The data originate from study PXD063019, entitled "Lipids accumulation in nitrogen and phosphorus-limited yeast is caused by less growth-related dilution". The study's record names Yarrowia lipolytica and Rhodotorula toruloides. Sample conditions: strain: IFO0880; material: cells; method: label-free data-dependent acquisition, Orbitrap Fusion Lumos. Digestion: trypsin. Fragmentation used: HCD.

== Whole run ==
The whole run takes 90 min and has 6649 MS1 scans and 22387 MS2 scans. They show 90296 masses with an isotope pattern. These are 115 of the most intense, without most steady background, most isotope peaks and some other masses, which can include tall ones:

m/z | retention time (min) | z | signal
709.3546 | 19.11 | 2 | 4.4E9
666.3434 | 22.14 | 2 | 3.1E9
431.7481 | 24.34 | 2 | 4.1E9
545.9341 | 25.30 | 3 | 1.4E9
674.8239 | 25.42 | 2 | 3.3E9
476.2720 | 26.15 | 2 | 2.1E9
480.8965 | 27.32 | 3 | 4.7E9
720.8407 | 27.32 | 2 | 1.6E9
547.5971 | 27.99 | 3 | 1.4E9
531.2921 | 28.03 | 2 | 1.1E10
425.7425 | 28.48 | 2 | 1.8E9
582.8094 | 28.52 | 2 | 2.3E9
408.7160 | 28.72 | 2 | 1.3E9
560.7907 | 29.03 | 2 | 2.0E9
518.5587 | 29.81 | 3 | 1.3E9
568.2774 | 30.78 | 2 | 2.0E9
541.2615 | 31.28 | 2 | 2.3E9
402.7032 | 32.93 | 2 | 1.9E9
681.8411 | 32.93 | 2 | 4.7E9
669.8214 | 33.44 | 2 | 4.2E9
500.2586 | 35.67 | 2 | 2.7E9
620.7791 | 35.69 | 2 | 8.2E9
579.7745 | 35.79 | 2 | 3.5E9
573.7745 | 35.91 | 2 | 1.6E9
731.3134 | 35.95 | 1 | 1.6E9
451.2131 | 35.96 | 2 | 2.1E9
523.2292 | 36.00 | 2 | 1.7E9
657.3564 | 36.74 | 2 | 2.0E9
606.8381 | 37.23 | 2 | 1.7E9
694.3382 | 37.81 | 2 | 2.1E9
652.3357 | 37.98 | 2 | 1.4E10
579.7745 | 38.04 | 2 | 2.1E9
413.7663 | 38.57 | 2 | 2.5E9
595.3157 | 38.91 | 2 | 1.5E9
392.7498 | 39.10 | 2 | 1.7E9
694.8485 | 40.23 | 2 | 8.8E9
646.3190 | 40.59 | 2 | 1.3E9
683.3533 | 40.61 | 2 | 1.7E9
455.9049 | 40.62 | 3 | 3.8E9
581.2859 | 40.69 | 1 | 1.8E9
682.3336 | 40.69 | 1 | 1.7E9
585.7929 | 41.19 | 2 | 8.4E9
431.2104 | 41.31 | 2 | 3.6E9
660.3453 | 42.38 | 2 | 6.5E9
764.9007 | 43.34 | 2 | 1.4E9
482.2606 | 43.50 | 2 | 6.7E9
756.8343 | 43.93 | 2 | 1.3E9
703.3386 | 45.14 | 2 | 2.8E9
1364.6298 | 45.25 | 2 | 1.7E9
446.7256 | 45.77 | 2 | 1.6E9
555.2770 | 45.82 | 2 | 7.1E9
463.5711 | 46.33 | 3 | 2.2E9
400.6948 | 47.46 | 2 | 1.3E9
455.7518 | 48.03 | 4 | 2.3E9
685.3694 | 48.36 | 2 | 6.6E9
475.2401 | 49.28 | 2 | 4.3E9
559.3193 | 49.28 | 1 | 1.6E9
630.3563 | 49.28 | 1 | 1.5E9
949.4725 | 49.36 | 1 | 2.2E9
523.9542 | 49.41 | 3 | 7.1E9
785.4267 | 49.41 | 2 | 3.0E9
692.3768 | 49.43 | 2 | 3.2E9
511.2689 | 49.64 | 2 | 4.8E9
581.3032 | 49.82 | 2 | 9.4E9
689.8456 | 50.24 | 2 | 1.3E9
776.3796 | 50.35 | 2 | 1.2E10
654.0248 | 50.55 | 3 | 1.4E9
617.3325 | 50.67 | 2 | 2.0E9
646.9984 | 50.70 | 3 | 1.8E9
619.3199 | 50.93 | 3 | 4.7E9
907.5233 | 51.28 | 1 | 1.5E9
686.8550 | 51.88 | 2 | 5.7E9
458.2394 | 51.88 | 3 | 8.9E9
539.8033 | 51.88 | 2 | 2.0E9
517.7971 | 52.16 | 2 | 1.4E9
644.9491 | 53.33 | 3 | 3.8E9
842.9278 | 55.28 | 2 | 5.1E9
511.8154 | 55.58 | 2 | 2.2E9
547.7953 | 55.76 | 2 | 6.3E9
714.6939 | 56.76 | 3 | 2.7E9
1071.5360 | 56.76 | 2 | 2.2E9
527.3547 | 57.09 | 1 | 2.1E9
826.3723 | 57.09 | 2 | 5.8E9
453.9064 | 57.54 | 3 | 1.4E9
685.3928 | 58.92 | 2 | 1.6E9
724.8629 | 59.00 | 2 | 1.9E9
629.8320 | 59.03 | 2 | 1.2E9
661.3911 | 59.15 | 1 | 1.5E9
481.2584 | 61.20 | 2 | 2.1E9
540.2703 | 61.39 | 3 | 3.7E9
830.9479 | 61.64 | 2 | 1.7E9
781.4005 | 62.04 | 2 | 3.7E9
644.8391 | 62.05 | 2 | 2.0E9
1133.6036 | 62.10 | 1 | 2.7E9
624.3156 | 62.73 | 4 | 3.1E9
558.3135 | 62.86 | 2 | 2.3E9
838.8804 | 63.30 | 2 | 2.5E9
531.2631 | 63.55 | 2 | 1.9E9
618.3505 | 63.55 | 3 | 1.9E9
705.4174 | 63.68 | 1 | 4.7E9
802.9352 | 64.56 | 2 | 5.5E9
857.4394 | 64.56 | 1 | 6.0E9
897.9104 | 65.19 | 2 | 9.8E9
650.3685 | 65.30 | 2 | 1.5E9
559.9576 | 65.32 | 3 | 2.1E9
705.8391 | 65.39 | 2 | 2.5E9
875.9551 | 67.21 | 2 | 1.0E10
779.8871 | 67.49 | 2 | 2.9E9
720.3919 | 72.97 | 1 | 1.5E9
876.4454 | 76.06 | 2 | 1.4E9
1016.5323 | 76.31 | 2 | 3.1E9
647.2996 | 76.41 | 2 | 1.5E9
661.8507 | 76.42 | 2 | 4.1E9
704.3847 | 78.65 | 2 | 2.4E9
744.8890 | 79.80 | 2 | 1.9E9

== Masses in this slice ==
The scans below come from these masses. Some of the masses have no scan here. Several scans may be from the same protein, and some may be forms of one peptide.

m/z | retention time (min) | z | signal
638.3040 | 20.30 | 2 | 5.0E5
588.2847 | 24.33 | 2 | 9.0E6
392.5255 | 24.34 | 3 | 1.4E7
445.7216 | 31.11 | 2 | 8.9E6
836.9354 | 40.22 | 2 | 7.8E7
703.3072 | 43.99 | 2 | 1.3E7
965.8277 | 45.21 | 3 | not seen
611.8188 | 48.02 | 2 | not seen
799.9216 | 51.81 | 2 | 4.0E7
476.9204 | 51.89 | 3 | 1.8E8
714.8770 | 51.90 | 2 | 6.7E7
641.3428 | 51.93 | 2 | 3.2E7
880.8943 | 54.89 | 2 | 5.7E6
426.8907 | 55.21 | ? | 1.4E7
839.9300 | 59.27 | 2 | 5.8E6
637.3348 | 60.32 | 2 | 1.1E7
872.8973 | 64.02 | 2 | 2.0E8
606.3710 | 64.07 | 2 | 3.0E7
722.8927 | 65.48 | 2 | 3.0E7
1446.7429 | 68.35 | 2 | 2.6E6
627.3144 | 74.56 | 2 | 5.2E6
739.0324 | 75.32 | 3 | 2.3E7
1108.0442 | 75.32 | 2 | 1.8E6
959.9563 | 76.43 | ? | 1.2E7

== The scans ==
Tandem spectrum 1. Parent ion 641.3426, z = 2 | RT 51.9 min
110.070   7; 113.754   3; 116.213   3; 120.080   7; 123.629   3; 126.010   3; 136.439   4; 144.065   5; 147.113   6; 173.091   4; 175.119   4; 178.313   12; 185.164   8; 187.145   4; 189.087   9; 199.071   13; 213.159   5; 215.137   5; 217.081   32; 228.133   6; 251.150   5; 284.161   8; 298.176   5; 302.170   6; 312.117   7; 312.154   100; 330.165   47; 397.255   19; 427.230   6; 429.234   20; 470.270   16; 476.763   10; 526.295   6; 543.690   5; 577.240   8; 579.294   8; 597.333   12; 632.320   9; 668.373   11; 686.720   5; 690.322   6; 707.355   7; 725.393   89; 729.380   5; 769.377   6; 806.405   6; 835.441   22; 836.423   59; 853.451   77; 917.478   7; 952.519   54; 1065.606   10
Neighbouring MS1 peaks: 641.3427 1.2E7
Candidate sequences:
#1 DTLVQGAAEHLK	0.99
Source protein: dipeptidyl-peptidase III (FGENESH: predicted gene_18.100, A0A0K3CRE9)
Fragment matches: 147.113 [y1], 397.255 [y3], 526.295 [y4], 597.333 [y5], 668.373 [y6], 725.393 [y7], 853.451 [y8], 427.230 [y8²⁺], 952.519 [y9], 476.763 [y9²⁺], 1065.606 [y10], 217.081 [b2], 330.165 [b3], 429.234 [b4], 835.441 [y8-H2O], 836.423 [y8-NH3], 199.071 [b2-H2O], 312.154 [b3-H2O], 189.087 [a2], 302.170 [a3], 185.164 [int. LV-CO], 187.145 [int. TL-CO], 213.159 [int. LV], 215.137 [int. TL], 228.133 [int. VQ], 251.150 [int. HL], 110.070 [imm H]

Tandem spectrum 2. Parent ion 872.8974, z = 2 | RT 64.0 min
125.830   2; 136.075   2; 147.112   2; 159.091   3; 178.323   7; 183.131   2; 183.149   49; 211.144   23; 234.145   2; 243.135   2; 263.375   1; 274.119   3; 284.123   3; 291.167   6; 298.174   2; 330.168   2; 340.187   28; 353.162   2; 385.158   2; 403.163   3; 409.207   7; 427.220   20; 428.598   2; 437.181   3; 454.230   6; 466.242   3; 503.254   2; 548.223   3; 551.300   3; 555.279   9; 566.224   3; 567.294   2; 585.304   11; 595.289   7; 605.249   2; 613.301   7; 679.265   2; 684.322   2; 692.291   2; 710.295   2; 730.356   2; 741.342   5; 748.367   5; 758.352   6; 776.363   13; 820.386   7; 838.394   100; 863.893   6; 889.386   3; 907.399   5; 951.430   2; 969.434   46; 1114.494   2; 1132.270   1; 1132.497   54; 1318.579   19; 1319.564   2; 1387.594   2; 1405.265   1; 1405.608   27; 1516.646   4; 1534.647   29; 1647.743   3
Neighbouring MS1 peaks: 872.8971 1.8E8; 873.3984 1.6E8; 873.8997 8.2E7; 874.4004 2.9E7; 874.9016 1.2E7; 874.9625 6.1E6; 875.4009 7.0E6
Candidate sequences:
#1 PIESWYMPGETYGSK	0.99
Source protein: dipeptidyl-peptidase III (FGENESH: predicted gene_18.100, A0A0K3CRE9)
Fragment matches: 147.112 [y1], 234.145 [y2], 291.167 [y3], 454.230 [y4], 555.279 [y5], 684.322 [y6], 741.342 [y7], 838.394 [y8], 969.434 [y9], 1132.497 [y10], 1318.579 [y11], 1405.608 [y12], 1534.647 [y13], 1647.743 [y14], 211.144 [b2], 340.187 [b3], 427.220 [b4], 613.301 [b5], 776.363 [b6], 907.399 [b7], 820.386 [y8-H2O], 951.430 [y9-H2O], 1114.494 [y10-H2O], 1387.594 [y12-H2O], 1516.646 [y13-H2O], 409.207 [b4-H2O], 595.289 [b5-H2O], 758.352 [b6-H2O], 889.386 [b7-H2O], 183.149 [a2], 585.304 [a5], 748.367 [a6], 863.893 [p-H2O²⁺], 243.135 [int. IE], 274.119 [int. SW], 284.123 [int. PGE], 330.168 [int. IES], 403.163 [int. ESW], 437.181 [int. SWY], 566.224 [int. ESWY], 136.075 [imm Y], 159.091 [imm W]

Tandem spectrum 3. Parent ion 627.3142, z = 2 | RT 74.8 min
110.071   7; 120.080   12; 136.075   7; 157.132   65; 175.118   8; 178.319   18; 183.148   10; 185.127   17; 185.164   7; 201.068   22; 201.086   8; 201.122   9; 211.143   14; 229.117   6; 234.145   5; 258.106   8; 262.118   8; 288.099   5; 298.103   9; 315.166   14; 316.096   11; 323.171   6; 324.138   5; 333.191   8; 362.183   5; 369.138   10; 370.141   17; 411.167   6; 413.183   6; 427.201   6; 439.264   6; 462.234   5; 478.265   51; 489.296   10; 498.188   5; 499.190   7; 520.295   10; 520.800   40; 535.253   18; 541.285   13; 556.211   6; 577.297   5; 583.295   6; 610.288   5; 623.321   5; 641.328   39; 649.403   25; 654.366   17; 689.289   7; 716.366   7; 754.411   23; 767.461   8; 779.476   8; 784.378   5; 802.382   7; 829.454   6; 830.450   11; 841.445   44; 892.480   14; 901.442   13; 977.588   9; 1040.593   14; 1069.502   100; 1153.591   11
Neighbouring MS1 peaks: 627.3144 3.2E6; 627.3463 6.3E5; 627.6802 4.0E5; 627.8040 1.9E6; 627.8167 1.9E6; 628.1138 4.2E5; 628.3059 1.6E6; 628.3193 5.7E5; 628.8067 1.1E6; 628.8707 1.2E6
Candidate sequences:
#1 AIC[Nethylmaleimide]SIYPFSK	0.99
Source protein: Microtubule associated protein (AAT19DRAFT_15659, A0A2T0A7T6)
Fragment matches: 234.145 [y2], 478.265 [y4], 641.328 [y5], 754.411 [y6], 841.445 [y7], 1069.502 [y8], 535.253 [y8²⁺], 185.127 [b2], 413.183 [b3], 623.321 [y5-H2O], 157.132 [a2], 201.122 [int. SI], 288.099 [int. C[Nethylmaleimide]S-CO], 316.096 [int. C[Nethylmaleimide]S], 120.080 [imm F], 136.075 [imm Y]

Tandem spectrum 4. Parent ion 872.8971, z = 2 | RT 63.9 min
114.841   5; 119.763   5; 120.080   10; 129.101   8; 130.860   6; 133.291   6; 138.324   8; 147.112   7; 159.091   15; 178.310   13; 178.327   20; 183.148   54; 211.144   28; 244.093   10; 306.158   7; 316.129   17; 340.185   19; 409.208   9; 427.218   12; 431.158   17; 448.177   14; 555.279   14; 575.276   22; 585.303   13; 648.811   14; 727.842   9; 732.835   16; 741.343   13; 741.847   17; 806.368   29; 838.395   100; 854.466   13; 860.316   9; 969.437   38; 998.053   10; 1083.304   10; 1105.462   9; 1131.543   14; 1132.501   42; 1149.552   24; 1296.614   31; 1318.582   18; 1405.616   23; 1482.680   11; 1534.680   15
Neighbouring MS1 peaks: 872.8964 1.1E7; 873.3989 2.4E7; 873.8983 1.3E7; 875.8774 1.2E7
The same precursor as scan 2 and at about the same time. The peaks in common include scan 2's y1, y5, y7, y8, y9, y10, y11 and y12.
Candidate sequences:
#1 PIESWYMPGETYGSK	0.99
Source protein: dipeptidyl-peptidase III (FGENESH: predicted gene_18.100, A0A0K3CRE9)
Fragment matches: 147.112 [y1], 555.279 [y5], 741.343 [y7], 838.395 [y8], 969.437 [y9], 1132.501 [y10], 1318.582 [y11], 1405.616 [y12], 211.144 [b2], 340.185 [b3], 427.218 [b4], 129.101 [y1-H2O], 409.208 [b4-H2O], 183.148 [a2], 159.091 [imm W]

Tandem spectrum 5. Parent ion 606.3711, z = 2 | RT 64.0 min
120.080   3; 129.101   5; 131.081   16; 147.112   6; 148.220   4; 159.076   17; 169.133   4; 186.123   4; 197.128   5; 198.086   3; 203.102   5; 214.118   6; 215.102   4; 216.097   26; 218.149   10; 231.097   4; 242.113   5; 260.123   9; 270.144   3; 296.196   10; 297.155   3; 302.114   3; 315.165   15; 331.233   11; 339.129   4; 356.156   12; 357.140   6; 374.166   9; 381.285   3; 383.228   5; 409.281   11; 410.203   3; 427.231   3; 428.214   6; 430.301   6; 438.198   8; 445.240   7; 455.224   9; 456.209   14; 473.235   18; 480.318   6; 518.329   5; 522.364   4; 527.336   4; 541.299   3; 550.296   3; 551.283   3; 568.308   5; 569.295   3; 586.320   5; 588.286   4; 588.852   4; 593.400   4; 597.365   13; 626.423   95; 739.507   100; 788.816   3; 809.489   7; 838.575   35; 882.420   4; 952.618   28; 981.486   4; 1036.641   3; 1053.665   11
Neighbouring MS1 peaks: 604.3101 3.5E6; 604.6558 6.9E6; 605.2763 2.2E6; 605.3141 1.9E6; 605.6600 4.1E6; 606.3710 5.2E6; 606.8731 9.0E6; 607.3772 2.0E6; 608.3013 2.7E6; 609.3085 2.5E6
Candidate sequences:
#1 SATNVLPVVIAK	0.99
Source protein: Microtubule associated protein (AAT19DRAFT_15659, A0A2T0A7T6)
Fragment matches: 147.112 [y1], 218.149 [y2], 331.233 [y3], 430.301 [y4], 626.423 [y6], 739.507 [y7], 838.575 [y8], 952.618 [y9], 1053.665 [y10], 527.336 [y10²⁺], 159.076 [b2], 260.123 [b3], 374.166 [b4], 473.235 [b5], 586.320 [b6], 129.101 [y1-H2O], 1036.641 [y10-NH3], 518.329 [y10-H2O²⁺], 242.113 [b3-H2O], 356.156 [b4-H2O], 357.140 [b4-NH3], 455.224 [b5-H2O], 456.209 [b5-NH3], 568.308 [b6-H2O], 569.295 [b6-NH3], 131.081 [a2], 445.240 [a5], 597.365 [p-H2O²⁺], 169.133 [int. PV-CO], 186.123 [int. NV-CO], 197.128 [int. PV], 198.086 [int. TN-H2O], 214.118 [int. NV], 216.097 [int. TN], 296.196 [int. PVV], 297.155 [int. TNV-H2O], 315.165 [int. TNV], 409.281 [int. VLPV], 480.318 [int. PVVIA]

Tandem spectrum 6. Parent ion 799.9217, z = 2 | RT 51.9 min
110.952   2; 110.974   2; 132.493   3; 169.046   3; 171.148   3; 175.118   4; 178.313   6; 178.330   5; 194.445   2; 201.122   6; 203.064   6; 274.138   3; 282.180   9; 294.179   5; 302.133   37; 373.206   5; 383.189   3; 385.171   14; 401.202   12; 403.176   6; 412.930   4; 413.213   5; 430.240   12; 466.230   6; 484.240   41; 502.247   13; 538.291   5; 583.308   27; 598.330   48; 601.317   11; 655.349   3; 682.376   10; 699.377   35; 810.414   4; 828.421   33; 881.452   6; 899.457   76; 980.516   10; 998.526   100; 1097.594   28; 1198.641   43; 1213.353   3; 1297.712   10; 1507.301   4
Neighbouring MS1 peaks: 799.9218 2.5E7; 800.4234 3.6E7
Candidate sequences:
#1 SDVVTVVAETPAPSAR	0.99
Source protein: Histone acetyltransferase (FGENESH: predicted gene_7.475, A0A0K3CET3)
Fragment matches: 175.118 [y1], 430.240 [y4], 598.330 [y6], 699.377 [y7], 828.421 [y8], 899.457 [y9], 998.526 [y10], 1097.594 [y11], 1198.641 [y12], 1297.712 [y13], 203.064 [b2], 302.133 [b3], 401.202 [b4], 502.247 [b5], 601.317 [b6], 413.213 [y4-NH3], 810.414 [y8-H2O], 881.452 [y9-H2O], 980.516 [y10-H2O], 383.189 [b4-H2O], 484.240 [b5-H2O], 583.308 [b6-H2O], 682.376 [b7-H2O], 274.138 [a3], 373.206 [a4], 201.122 [int. VT]

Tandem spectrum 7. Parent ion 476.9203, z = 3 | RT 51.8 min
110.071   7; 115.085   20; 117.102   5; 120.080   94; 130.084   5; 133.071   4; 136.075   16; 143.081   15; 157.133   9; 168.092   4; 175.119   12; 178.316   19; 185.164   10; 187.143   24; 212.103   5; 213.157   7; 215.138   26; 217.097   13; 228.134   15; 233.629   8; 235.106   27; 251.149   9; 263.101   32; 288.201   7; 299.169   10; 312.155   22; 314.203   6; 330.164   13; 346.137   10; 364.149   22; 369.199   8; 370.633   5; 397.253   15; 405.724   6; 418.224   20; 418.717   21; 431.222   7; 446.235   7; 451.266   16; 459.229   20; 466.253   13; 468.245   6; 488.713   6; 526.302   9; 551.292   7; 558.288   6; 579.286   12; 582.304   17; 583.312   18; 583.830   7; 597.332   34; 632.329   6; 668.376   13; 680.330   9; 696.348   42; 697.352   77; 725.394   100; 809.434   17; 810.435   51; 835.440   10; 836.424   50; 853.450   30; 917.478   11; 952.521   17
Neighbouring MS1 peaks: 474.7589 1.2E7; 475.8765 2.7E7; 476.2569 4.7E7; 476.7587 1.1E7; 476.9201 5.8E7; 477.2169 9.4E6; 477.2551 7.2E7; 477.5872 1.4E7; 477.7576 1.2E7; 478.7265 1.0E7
Against scan 1, this peptide measures about 147.07 Da heavier. Shared peaks include that scan's y3, y4, y5, y6, y7, y8 and y9. Shifted by that mass: scan 1's b2 to 364.149 (b3 here).
Candidate sequences:
#1 FDTLVQGAAEHLK	0.99
Source protein: dipeptidyl-peptidase III (FGENESH: predicted gene_18.100, A0A0K3CRE9)
Fragment matches: 397.253 [y3], 526.302 [y4], 597.332 [y5], 299.169 [y5²⁺], 668.376 [y6], 725.394 [y7], 853.450 [y8], 952.521 [y9], 583.830 [y11²⁺], 263.101 [b2], 364.149 [b3], 130.084 [y1-NH3], 835.440 [y8-H2O], 836.424 [y8-NH3], 418.224 [y8-H2O²⁺], 418.717 [y8-NH3²⁺], 468.245 [y9-NH3²⁺], 632.329 [y12-H2O²⁺], 346.137 [b3-H2O], 459.229 [b4-H2O], 558.288 [b5-H2O], 235.106 [a2], 115.085 [int. AA-CO], 143.081 [int. AA], 185.164 [int. LV-CO], 187.143 [int. TL-CO], 213.157 [int. LV], 215.138 [int. TL], 228.134 [int. VQ], 251.149 [int. HL], 312.155 [int. DTL-H2O], 330.164 [int. DTL], 110.071 [imm H], 120.080 [imm F]

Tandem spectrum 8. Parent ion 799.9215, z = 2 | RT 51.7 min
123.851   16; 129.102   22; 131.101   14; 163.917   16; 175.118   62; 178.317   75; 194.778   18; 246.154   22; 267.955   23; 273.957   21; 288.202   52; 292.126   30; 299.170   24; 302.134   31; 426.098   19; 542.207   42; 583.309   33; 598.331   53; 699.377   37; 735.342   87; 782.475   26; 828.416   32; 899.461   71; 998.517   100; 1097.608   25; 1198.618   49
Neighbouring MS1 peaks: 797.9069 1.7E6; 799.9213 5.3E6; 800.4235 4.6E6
Same precursor as scan 6 and at about the same time. Recurring here: scan 6's b3, y1, y6, y7, y8, y9, y10 and y11.
Candidate sequences:
#1 SDVVTVVAETPAPSAR	0.99
Source protein: Histone acetyltransferase (FGENESH: predicted gene_7.475, A0A0K3CET3)
Fragment matches: 175.118 [y1], 246.154 [y2], 598.331 [y6], 699.377 [y7], 828.416 [y8], 899.461 [y9], 998.517 [y10], 1097.608 [y11], 302.134 [b3], 583.309 [b6-H2O]

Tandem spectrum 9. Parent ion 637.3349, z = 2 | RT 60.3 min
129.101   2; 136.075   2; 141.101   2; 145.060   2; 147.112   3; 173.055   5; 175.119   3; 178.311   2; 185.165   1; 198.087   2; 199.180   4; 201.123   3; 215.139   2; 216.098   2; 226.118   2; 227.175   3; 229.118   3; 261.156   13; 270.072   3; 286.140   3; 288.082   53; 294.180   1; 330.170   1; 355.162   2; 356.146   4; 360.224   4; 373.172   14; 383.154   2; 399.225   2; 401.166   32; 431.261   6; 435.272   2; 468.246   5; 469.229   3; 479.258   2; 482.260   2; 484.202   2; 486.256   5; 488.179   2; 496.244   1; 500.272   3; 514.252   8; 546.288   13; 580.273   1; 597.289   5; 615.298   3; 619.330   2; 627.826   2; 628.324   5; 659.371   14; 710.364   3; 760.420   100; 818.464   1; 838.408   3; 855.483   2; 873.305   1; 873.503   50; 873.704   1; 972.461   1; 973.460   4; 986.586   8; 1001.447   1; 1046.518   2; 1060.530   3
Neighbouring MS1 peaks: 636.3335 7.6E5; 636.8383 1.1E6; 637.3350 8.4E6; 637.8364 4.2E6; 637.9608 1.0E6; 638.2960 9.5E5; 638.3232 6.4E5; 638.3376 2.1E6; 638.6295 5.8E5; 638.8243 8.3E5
Candidate sequences:
#1 DGDLITIDAVNK	0.99
Source protein: dihydroxy-acid dehydratase (AAT19DRAFT_14626, A0A2T0A8E1)
Fragment matches: 147.112 [y1], 261.156 [y2], 360.224 [y3], 431.261 [y4], 546.288 [y5], 659.371 [y6], 760.420 [y7], 873.503 [y8], 986.586 [y9], 173.055 [b2], 288.082 [b3], 401.166 [b4], 514.252 [b5], 615.298 [b6], 129.101 [y1-H2O], 270.072 [b3-H2O], 383.154 [b4-H2O], 496.244 [b5-H2O], 597.289 [b6-H2O], 145.060 [a2], 373.172 [a4], 486.256 [a5], 628.324 [p-H2O²⁺], 199.180 [int. LI-CO], 201.123 [int. DL-CO], 215.139 [int. IT], 227.175 [int. LI], 229.118 [int. DL], 286.140 [int. GDL], 399.225 [int. GDLI]

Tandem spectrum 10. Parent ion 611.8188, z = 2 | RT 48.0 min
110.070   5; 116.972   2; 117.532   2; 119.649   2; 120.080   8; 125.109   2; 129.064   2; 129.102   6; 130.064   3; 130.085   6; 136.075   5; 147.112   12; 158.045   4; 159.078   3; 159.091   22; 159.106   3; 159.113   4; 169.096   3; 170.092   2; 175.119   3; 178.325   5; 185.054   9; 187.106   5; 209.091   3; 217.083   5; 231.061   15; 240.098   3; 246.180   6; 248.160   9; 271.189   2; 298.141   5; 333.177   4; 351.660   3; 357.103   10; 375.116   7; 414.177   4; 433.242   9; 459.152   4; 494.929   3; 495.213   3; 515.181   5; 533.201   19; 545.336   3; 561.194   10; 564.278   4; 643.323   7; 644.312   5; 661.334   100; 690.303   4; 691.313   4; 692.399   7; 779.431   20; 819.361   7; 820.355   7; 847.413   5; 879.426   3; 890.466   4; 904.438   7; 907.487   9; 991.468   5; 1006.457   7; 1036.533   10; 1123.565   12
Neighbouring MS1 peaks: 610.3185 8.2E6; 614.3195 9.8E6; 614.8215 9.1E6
Candidate sequences:
#1 VSEQSFEAVVK	0.99
Source protein: dipeptidyl-peptidase III (FGENESH: predicted gene_18.100, A0A0K3CRE9)
Fragment matches: 147.112 [y1], 246.180 [y2], 545.336 [y5], 692.399 [y6], 779.431 [y7], 907.487 [y8], 1036.533 [y9], 1123.565 [y10], 187.106 [b2], 129.102 [y1-H2O], 130.085 [y1-NH3], 890.466 [y8-NH3], 169.096 [b2-H2O], 298.141 [b3-H2O], 159.113 [a2], 120.080 [imm F]

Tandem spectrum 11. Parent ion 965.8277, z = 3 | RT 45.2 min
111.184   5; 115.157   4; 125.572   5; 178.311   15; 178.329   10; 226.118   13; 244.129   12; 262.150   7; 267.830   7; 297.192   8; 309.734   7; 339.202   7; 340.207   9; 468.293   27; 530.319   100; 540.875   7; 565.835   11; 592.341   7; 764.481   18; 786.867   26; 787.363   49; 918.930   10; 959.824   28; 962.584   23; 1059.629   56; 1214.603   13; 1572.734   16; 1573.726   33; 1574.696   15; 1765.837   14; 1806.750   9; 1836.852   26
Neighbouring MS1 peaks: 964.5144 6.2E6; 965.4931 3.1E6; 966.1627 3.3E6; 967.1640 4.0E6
Candidate sequences:
#1 ENAPPARPAPAAASSFDDAPPTPAKPPVR	0.60
Source protein: Microtubule associated protein (AAT19DRAFT_15659, A0A2T0A7T6), if the peptide is right
Fragment matches: 468.293 [y4], 764.481 [y7], 962.584 [y9], 1059.629 [y10], 530.319 [y10²⁺], 565.835 [y11²⁺], 1765.837 [b18], 1836.852 [b19], 918.930 [b19²⁺], 959.824 [p-H2O³⁺], 297.192 [int. PAK], 592.341 [int. PPTPAK]

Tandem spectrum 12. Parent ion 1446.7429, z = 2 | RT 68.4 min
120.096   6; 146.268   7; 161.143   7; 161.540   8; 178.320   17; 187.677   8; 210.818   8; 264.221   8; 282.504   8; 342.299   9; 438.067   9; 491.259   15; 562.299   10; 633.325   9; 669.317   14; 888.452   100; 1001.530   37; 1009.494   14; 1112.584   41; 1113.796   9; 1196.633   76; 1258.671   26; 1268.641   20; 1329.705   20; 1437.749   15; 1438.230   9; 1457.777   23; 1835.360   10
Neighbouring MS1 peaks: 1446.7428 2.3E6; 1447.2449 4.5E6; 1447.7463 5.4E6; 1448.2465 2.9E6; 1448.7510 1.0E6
Candidate sequences:
#1 LGADGSPAPAATGGAGAIQAGSILPSAAAASSAR	0.90
Source protein: Histone acetyltransferase (FGENESH: predicted gene_7.475, A0A0K3CET3)
Fragment matches: 491.259 [y5], 562.299 [y6], 633.325 [y7], 888.452 [y10], 1001.530 [y11], 1258.671 [y14], 1329.705 [y15], 1457.777 [y16], 1112.584 [y26²⁺], 1196.633 [y28²⁺], 1268.641 [y30²⁺], 669.317 [b8], 1009.494 [b12], 1437.749 [p-H2O²⁺], 1438.230 [p-NH3²⁺]

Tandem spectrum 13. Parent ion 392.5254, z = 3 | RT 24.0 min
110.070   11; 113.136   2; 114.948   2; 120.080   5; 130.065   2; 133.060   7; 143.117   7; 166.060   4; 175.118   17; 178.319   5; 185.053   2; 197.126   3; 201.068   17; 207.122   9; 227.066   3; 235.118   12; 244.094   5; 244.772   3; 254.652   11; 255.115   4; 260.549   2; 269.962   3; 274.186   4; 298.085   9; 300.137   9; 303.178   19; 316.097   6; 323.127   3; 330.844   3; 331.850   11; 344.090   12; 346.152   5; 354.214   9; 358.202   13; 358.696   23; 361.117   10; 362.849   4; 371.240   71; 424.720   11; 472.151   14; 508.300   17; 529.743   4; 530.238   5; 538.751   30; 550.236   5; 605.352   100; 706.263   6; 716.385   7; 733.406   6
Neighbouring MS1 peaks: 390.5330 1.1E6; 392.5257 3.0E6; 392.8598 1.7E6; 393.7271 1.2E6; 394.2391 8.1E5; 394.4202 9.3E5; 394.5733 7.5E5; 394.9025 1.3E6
Candidate sequences:
#1 VC[Nethylmaleimide]DQPHPVR	0.99
Source protein: Replication factor C subunit 4 (RHTO0S_08e02564g, A0A061B0W2)
Fragment matches: 175.118 [y1], 274.186 [y2], 371.240 [y3], 508.300 [y4], 254.652 [y4²⁺], 605.352 [y5], 303.178 [y5²⁺], 733.406 [y6], 424.720 [y7²⁺], 538.751 [y8²⁺], 354.214 [y3-NH3], 716.385 [y6-NH3], 358.696 [y6-NH3²⁺], 529.743 [y8-H2O²⁺], 530.238 [y8-NH3²⁺], 300.137 [a2], 197.126 [int. PV], 207.122 [int. PH-CO], 235.118 [int. PH], 244.094 [int. DQ], 316.097 [int. C[Nethylmaleimide]D-CO], 344.090 [int. C[Nethylmaleimide]D], 472.151 [int. C[Nethylmaleimide]DQ], 110.070 [imm H]

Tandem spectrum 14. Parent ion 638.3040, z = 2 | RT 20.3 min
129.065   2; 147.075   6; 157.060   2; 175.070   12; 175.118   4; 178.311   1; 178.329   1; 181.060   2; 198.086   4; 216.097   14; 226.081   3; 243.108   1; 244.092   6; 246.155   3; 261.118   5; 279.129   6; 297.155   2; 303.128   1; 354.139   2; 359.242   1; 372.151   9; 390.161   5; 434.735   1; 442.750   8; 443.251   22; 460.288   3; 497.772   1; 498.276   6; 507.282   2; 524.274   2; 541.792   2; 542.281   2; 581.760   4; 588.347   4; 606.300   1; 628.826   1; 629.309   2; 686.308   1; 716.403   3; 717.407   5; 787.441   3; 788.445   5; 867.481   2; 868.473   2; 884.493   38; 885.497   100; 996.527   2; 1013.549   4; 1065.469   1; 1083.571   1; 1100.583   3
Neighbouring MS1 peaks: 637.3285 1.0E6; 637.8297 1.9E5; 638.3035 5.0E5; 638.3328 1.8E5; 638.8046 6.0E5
Candidate sequences: unknown
Several fragments fit a peptide of similar m/z: SSSQPAQQTLAR/2 at m/z 637.33, with 175.070 [b2], 175.118 [y1], 246.155 [y2], 359.242 [y3], 390.161 [b4], 460.288 [y4], 588.347 [y5], 686.308 [b7], 716.403 [y6], 787.441 [y7], 884.493 [y8]

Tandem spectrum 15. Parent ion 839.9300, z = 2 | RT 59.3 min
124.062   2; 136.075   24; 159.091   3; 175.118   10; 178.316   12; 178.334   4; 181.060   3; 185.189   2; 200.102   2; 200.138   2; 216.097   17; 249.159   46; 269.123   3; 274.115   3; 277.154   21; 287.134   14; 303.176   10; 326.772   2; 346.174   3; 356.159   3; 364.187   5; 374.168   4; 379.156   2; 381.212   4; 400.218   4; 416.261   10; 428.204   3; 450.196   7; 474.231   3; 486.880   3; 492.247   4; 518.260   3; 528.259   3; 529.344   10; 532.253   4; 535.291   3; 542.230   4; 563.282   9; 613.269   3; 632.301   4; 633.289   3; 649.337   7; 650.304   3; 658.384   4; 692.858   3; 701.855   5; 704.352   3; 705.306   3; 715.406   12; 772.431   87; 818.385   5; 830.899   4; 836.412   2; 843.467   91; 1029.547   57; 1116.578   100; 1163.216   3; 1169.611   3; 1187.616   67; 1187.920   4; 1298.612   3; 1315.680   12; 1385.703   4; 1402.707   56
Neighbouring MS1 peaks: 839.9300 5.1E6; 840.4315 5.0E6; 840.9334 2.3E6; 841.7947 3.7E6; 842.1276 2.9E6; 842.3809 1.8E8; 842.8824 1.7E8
Candidate sequences:
#1 YISQASWAGGEIIQR	0.99
Source protein: dipeptidyl-peptidase III (FGENESH: predicted gene_18.100, A0A0K3CRE9)
Fragment matches: 175.118 [y1], 303.176 [y2], 416.261 [y3], 529.344 [y4], 658.384 [y5], 715.406 [y6], 772.431 [y7], 843.467 [y8], 1029.547 [y9], 1116.578 [y10], 1187.616 [y11], 1315.680 [y12], 1402.707 [y13], 701.855 [y13²⁺], 277.154 [b2], 364.187 [b3], 492.247 [b4], 563.282 [b5], 1169.611 [y11-H2O], 649.337 [y12-H2O²⁺], 692.858 [y13-H2O²⁺], 346.174 [b3-H2O], 474.231 [b4-H2O], 632.301 [b6-H2O], 633.289 [b6-NH3], 818.385 [b7-H2O], 249.159 [a2], 200.102 [int. QA], 216.097 [int. SQ], 269.123 [int. SQA-H2O], 287.134 [int. SQA], 374.168 [int. SQAS], 400.218 [int. ISQA], 136.075 [imm Y], 159.091 [imm W]

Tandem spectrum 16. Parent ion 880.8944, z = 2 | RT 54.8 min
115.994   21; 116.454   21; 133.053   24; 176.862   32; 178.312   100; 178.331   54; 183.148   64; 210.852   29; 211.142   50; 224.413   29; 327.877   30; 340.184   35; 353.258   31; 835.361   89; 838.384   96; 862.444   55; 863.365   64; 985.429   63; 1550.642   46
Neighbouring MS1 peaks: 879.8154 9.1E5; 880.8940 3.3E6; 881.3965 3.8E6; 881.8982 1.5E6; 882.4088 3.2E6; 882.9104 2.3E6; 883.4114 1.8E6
Compared with scan 2, the neutral mass is about 15.99 Da heavier. Shared peaks include scan 2's b2, b3 and y8. Moved by the same mass: scan 2's y9 to 985.429, y13 to 1550.642.
Candidate sequences:
#1 PIESWYM[Oxidation]PGETYGSK	0.90
Source protein: dipeptidyl-peptidase III (FGENESH: predicted gene_18.100, A0A0K3CRE9)
Fragment matches: 838.384 [y8], 985.429 [y9], 1550.642 [y13], 211.142 [b2], 340.184 [b3], 183.148 [a2]

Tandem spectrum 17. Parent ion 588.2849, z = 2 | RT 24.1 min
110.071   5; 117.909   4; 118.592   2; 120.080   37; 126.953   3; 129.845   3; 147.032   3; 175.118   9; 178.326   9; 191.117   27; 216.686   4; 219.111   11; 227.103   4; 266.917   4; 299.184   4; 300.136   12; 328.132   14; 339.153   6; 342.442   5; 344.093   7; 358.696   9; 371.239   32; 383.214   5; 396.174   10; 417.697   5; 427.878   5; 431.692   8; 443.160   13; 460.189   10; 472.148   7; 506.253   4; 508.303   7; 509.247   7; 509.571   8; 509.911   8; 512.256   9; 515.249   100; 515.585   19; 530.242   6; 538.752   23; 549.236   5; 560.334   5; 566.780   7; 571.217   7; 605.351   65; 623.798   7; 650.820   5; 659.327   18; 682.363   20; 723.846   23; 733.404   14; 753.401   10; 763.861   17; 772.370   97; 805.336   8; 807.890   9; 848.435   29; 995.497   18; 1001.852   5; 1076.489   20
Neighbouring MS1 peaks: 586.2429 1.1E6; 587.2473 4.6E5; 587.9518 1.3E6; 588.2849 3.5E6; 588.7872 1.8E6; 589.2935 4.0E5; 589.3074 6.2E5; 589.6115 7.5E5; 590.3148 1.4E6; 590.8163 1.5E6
Same neutral mass as scan 13, in a different charge state and at about the same time. The peaks in common include that scan's y1, y3, y4, y5, y6 and y8²⁺.
Candidate sequences:
#1 VC[Nethylmaleimide]DQPHPVR	0.99
Source protein: Replication factor C subunit 4 (RHTO0S_08e02564g, A0A061B0W2)
Fragment matches: 175.118 [y1], 371.239 [y3], 508.303 [y4], 605.351 [y5], 733.404 [y6], 848.435 [y7], 1076.489 [y8], 538.752 [y8²⁺], 328.132 [b2], 443.160 [b3], 571.217 [b4], 805.336 [b6], 358.696 [y6-NH3²⁺], 530.242 [y8-NH3²⁺], 300.136 [a2], 472.148 [int. C[Nethylmaleimide]DQ], 110.071 [imm H]

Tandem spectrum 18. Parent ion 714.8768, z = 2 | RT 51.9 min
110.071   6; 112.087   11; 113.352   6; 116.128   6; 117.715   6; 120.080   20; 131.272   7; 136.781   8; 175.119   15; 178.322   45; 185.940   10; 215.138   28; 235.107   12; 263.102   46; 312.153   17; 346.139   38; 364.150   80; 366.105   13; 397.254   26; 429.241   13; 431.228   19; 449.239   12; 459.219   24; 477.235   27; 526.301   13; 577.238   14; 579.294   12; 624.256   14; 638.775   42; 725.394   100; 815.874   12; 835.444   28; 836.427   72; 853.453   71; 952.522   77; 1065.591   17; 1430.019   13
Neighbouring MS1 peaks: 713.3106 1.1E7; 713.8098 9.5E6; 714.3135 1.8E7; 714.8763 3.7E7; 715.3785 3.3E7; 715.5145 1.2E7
The same neutral mass as scan 7, in a different charge state and at about the same time. Recurring here: that scan's b2, b3, y3, y4, y7, y8 and y9.
Candidate sequences:
#1 FDTLVQGAAEHLK	0.99
Source protein: dipeptidyl-peptidase III (FGENESH: predicted gene_18.100, A0A0K3CRE9)
Fragment matches: 397.254 [y3], 526.301 [y4], 725.394 [y7], 853.453 [y8], 952.522 [y9], 263.102 [b2], 364.150 [b3], 477.235 [b4], 835.444 [y8-H2O], 836.427 [y8-NH3], 346.139 [b3-H2O], 459.219 [b4-H2O], 235.107 [a2], 449.239 [a4], 215.138 [int. TL], 110.071 [imm H], 120.080 [imm F]

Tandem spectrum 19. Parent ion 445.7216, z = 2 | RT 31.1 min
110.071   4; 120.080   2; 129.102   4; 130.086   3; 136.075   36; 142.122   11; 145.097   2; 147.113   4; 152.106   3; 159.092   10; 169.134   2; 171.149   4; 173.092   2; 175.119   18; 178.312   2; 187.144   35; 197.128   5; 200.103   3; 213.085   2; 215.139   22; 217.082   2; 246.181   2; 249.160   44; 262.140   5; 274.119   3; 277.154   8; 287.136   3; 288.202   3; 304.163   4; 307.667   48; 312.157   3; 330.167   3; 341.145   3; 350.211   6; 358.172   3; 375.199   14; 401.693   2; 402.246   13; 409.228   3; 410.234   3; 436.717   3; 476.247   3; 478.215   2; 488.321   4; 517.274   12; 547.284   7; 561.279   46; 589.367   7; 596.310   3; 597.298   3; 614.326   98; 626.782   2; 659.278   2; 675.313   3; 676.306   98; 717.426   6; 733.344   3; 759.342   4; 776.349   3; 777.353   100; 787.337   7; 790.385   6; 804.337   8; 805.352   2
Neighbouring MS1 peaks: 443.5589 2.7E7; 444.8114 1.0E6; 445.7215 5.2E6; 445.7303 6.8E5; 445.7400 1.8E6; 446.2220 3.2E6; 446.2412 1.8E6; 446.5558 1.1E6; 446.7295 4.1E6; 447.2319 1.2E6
Candidate sequences:
#1 ITDWAER	0.99
Source protein: Fungal specific transcription factor (AAT19DRAFT_13004, A0A2T0ADA6)
Fragment matches: 175.119 [y1], 304.163 [y2], 375.199 [y3], 561.279 [y4], 676.306 [y5], 777.353 [y6], 215.139 [b2], 330.167 [b3], 287.136 [y2-NH3], 358.172 [y3-NH3], 659.278 [y5-NH3], 759.342 [y6-H2O], 197.128 [b2-H2O], 312.157 [b3-H2O], 187.144 [a2], 436.717 [p-H2O²⁺], 217.082 [int. TD], 159.092 [imm W]

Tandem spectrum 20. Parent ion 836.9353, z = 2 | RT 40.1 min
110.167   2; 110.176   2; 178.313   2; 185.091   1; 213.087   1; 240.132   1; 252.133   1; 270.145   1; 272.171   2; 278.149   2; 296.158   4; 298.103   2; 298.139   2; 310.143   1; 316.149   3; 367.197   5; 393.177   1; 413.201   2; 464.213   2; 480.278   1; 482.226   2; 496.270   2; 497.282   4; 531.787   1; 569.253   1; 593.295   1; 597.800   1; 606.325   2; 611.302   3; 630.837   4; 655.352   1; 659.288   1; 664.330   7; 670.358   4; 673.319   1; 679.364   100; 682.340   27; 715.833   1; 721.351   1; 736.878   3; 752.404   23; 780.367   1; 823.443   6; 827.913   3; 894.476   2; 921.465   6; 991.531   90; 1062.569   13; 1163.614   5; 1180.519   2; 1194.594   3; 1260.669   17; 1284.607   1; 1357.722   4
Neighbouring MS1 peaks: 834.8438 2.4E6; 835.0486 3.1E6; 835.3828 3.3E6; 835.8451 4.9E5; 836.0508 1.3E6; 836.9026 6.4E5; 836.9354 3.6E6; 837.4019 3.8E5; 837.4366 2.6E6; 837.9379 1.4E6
Candidate sequences:
#1 LSDPPTAPAAPSAPQPR	0.99
Source protein: Microtubule associated protein (AAT19DRAFT_15659, A0A2T0A7T6)
Fragment matches: 272.171 [y2], 497.282 [y4], 655.352 [y6], 752.404 [y7], 823.443 [y8], 894.476 [y9], 991.531 [y10], 496.270 [y10²⁺], 1062.569 [y11], 531.787 [y11²⁺], 1163.614 [y12], 1260.669 [y13], 630.837 [y13²⁺], 1357.722 [y14], 679.364 [y14²⁺], 736.878 [y15²⁺], 316.149 [b3], 413.201 [b4], 611.302 [b6], 682.340 [b7], 921.465 [b10], 670.358 [y14-H2O²⁺], 298.139 [b3-H2O], 593.295 [b6-H2O], 664.330 [b7-H2O], 185.091 [int. PS], 213.087 [int. DP], 240.132 [int. APA], 252.133 [int. PTA-H2O], 270.145 [int. PTA], 278.149 [int. PPT-H2O], 296.158 [int. PPT], 367.197 [int. PPTA]

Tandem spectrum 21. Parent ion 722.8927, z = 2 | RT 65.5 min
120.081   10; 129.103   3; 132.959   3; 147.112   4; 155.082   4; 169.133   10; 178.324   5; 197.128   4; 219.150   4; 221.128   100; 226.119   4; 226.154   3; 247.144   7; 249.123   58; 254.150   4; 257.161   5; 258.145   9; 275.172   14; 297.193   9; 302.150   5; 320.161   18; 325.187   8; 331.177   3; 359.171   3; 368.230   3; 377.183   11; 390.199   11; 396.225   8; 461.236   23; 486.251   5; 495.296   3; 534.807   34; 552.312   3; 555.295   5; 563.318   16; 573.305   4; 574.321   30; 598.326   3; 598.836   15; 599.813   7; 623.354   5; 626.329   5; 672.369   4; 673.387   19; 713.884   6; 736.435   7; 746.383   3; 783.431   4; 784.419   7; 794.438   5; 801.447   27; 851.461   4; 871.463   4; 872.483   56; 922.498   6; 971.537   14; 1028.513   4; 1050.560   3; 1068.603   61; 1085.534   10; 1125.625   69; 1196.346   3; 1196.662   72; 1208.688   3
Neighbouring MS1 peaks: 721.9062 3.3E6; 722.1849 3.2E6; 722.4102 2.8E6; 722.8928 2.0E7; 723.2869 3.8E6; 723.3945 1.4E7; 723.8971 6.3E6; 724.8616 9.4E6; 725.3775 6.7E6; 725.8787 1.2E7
Candidate sequences:
#1 TFAGPVAQVLADQK	0.99
Source protein: Microtubule associated protein (AAT19DRAFT_15659, A0A2T0A7T6)
Fragment matches: 147.112 [y1], 275.172 [y2], 390.199 [y3], 461.236 [y4], 574.321 [y5], 673.387 [y6], 801.447 [y7], 872.483 [y8], 1068.603 [y10], 534.807 [y10²⁺], 1125.625 [y11], 563.318 [y11²⁺], 1196.662 [y12], 598.836 [y12²⁺], 672.369 [y13²⁺], 249.123 [b2], 320.161 [b3], 377.183 [b4], 573.305 [b6], 871.463 [b9], 129.103 [y1-H2O], 257.161 [y2-H2O], 258.145 [y2-NH3], 783.431 [y7-H2O], 784.419 [y7-NH3], 302.150 [b3-H2O], 359.171 [b4-H2O], 555.295 [b6-H2O], 626.329 [b7-H2O], 221.128 [a2], 713.884 [p-H2O²⁺], 155.082 [int. GP], 169.133 [int. PV-CO], 197.128 [int. PV], 226.119 [int. AGP], 254.150 [int. GPV], 325.187 [int. AGPV], 396.225 [int. PVAQ], 495.296 [int. PVAQV], 120.081 [imm F]

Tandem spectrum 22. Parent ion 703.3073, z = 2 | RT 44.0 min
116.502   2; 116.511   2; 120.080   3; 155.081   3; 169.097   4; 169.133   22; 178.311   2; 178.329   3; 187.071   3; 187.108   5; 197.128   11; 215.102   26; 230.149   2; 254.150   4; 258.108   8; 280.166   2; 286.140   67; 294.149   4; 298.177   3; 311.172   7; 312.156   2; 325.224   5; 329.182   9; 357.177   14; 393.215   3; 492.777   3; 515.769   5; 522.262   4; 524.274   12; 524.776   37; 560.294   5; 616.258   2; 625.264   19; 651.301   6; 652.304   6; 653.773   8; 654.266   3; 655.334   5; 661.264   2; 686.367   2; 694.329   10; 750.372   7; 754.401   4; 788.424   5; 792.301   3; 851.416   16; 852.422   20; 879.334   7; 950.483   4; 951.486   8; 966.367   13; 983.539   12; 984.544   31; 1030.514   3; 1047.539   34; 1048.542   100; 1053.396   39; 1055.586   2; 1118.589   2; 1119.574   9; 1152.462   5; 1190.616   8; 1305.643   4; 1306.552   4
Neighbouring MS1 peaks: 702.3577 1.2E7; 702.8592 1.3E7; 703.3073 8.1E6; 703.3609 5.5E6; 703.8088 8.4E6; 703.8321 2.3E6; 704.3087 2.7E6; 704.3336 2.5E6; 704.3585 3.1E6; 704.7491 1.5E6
Candidate sequences:
#1 VGPVSSSMEEC[Nethylmaleimide]R	0.99
Source protein: dipeptidyl-peptidase III (FGENESH: predicted gene_18.100, A0A0K3CRE9)
Fragment matches: 661.264 [y4], 792.301 [y5], 879.334 [y6], 966.367 [y7], 1053.396 [y8], 1152.462 [y9], 625.264 [y10²⁺], 1306.552 [y11], 653.773 [y11²⁺], 254.150 [b3], 616.258 [y10-H2O²⁺]
Another precursor seems to contribute: VDAAPVTVEEVM[Oxidation]K/2 at m/z 702.36, with 215.102 [b2], 286.140 [b3], 294.149 [y2], 357.177 [b4], 393.215 [y3], 522.262 [y4], 651.301 [y5], 750.372 [y6], 851.416 [y7], 950.483 [y8], 1047.539 [y9]

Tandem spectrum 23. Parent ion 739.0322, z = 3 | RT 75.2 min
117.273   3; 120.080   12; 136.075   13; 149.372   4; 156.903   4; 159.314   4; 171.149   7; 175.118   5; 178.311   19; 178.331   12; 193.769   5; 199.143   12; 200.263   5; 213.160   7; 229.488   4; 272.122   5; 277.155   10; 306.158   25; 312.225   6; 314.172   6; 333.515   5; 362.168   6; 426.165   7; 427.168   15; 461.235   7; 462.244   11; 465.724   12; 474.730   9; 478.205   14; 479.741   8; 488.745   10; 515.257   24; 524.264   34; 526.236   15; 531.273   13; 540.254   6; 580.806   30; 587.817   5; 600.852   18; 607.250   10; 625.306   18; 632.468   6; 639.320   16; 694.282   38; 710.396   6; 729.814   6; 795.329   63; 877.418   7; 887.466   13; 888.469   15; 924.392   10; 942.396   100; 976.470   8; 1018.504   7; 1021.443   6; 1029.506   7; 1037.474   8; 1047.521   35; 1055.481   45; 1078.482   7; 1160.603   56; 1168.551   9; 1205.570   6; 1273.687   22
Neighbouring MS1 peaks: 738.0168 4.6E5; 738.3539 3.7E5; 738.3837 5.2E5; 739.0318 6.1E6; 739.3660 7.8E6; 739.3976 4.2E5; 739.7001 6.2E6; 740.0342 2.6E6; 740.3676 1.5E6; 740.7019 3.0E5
Candidate sequences:
#1 VPHNEQGLTALIFTSEGDMR	0.99
Source protein: Replication factor C subunit 4 (RHTO0S_08e02564g, A0A061B0W2)
Fragment matches: 175.118 [y1], 306.158 [y2], 478.205 [y4], 607.250 [y5], 694.282 [y6], 795.329 [y7], 942.396 [y8], 1055.481 [y9], 488.745 [b9²⁺], 1047.521 [b10], 524.264 [b10²⁺], 1160.603 [b11], 580.806 [b11²⁺], 1273.687 [b12], 924.392 [y8-H2O], 1037.474 [y9-H2O], 479.741 [b9-H2O²⁺], 1029.506 [b10-H2O], 515.257 [b10-H2O²⁺], 120.080 [imm F]

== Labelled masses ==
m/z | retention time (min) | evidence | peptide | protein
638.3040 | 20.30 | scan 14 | unassigned | -
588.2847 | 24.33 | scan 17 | VC[Nethylmaleimide]DQPHPVR | Replication factor C subunit 4 (A0A061B0W2)
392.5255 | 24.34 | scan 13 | VC[Nethylmaleimide]DQPHPVR | Replication factor C subunit 4 (A0A061B0W2)
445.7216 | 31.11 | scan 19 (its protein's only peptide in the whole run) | ITDWAER | Fungal specific transcription factor (A0A2T0ADA6) (rests on one peptide)
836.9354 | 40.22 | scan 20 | LSDPPTAPAAPSAPQPR | Microtubule associated protein (A0A2T0A7T6)
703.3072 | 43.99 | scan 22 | VGPVSSSMEEC[Nethylmaleimide]R | dipeptidyl-peptidase III (A0A0K3CRE9)
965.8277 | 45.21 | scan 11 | ENAPPARPAPAAASSFDDAPPTPAKPPVR (uncertain) | Microtubule associated protein (A0A2T0A7T6), if the peptide is right
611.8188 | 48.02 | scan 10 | VSEQSFEAVVK | dipeptidyl-peptidase III (A0A0K3CRE9)
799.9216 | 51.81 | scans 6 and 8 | SDVVTVVAETPAPSAR | Histone acetyltransferase (A0A0K3CET3)
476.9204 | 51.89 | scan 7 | FDTLVQGAAEHLK | dipeptidyl-peptidase III (A0A0K3CRE9)
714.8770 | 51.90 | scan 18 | FDTLVQGAAEHLK | dipeptidyl-peptidase III (A0A0K3CRE9)
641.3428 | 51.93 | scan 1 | DTLVQGAAEHLK | dipeptidyl-peptidase III (A0A0K3CRE9)
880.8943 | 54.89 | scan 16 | PIESWYM[Oxidation]PGETYGSK | dipeptidyl-peptidase III (A0A0K3CRE9)
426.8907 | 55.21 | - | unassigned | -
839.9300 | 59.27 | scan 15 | YISQASWAGGEIIQR | dipeptidyl-peptidase III (A0A0K3CRE9)
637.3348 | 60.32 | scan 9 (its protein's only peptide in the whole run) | DGDLITIDAVNK | dihydroxy-acid dehydratase (A0A2T0A8E1) (rests on one peptide)
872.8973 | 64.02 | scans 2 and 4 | PIESWYMPGETYGSK | dipeptidyl-peptidase III (A0A0K3CRE9)
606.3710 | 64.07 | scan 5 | SATNVLPVVIAK | Microtubule associated protein (A0A2T0A7T6)
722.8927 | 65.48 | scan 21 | TFAGPVAQVLADQK | Microtubule associated protein (A0A2T0A7T6)
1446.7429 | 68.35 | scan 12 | LGADGSPAPAATGGAGAIQAGSILPSAAAASSAR | Histone acetyltransferase (A0A0K3CET3)
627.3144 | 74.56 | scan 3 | AIC[Nethylmaleimide]SIYPFSK | Microtubule associated protein (A0A2T0A7T6)
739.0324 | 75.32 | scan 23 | VPHNEQGLTALIFTSEGDMR | Replication factor C subunit 4 (A0A061B0W2)
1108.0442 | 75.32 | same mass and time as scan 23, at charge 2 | VPHNEQGLTALIFTSEGDMR | Replication factor C subunit 4 (A0A061B0W2)
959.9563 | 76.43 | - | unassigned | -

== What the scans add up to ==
- Scans 1, 2, 4, 7, 10, 15, 16, 18 and 22: 6 peptides of dipeptidyl-peptidase III (FGENESH: predicted gene_18.100, A0A0K3CRE9). These scans cover residues 93-107, 177-187, 393-405 and 570-596 of its 790 residues.
- Scans 3, 5, 20 and 21: 4 peptides of Microtubule associated protein (AAT19DRAFT_15659, A0A2T0A7T6). These scans cover residues 1399-1412, 1495-1506, 1570-1586 and 1830-1839 of its 2527 residues. Scan 11 may belong here too.
- Scans 6, 8 and 12: 2 peptides of Histone acetyltransferase (FGENESH: predicted gene_7.475, A0A0K3CET3). These scans cover residues 8-23 and 366-399 of its 1342 residues.
- Scans 13, 17 and 23: 2 peptides of Replication factor C subunit 4 (RHTO0S_08e02564g, A0A061B0W2). These scans cover residues 205-224 and 248-256 of its 359 residues.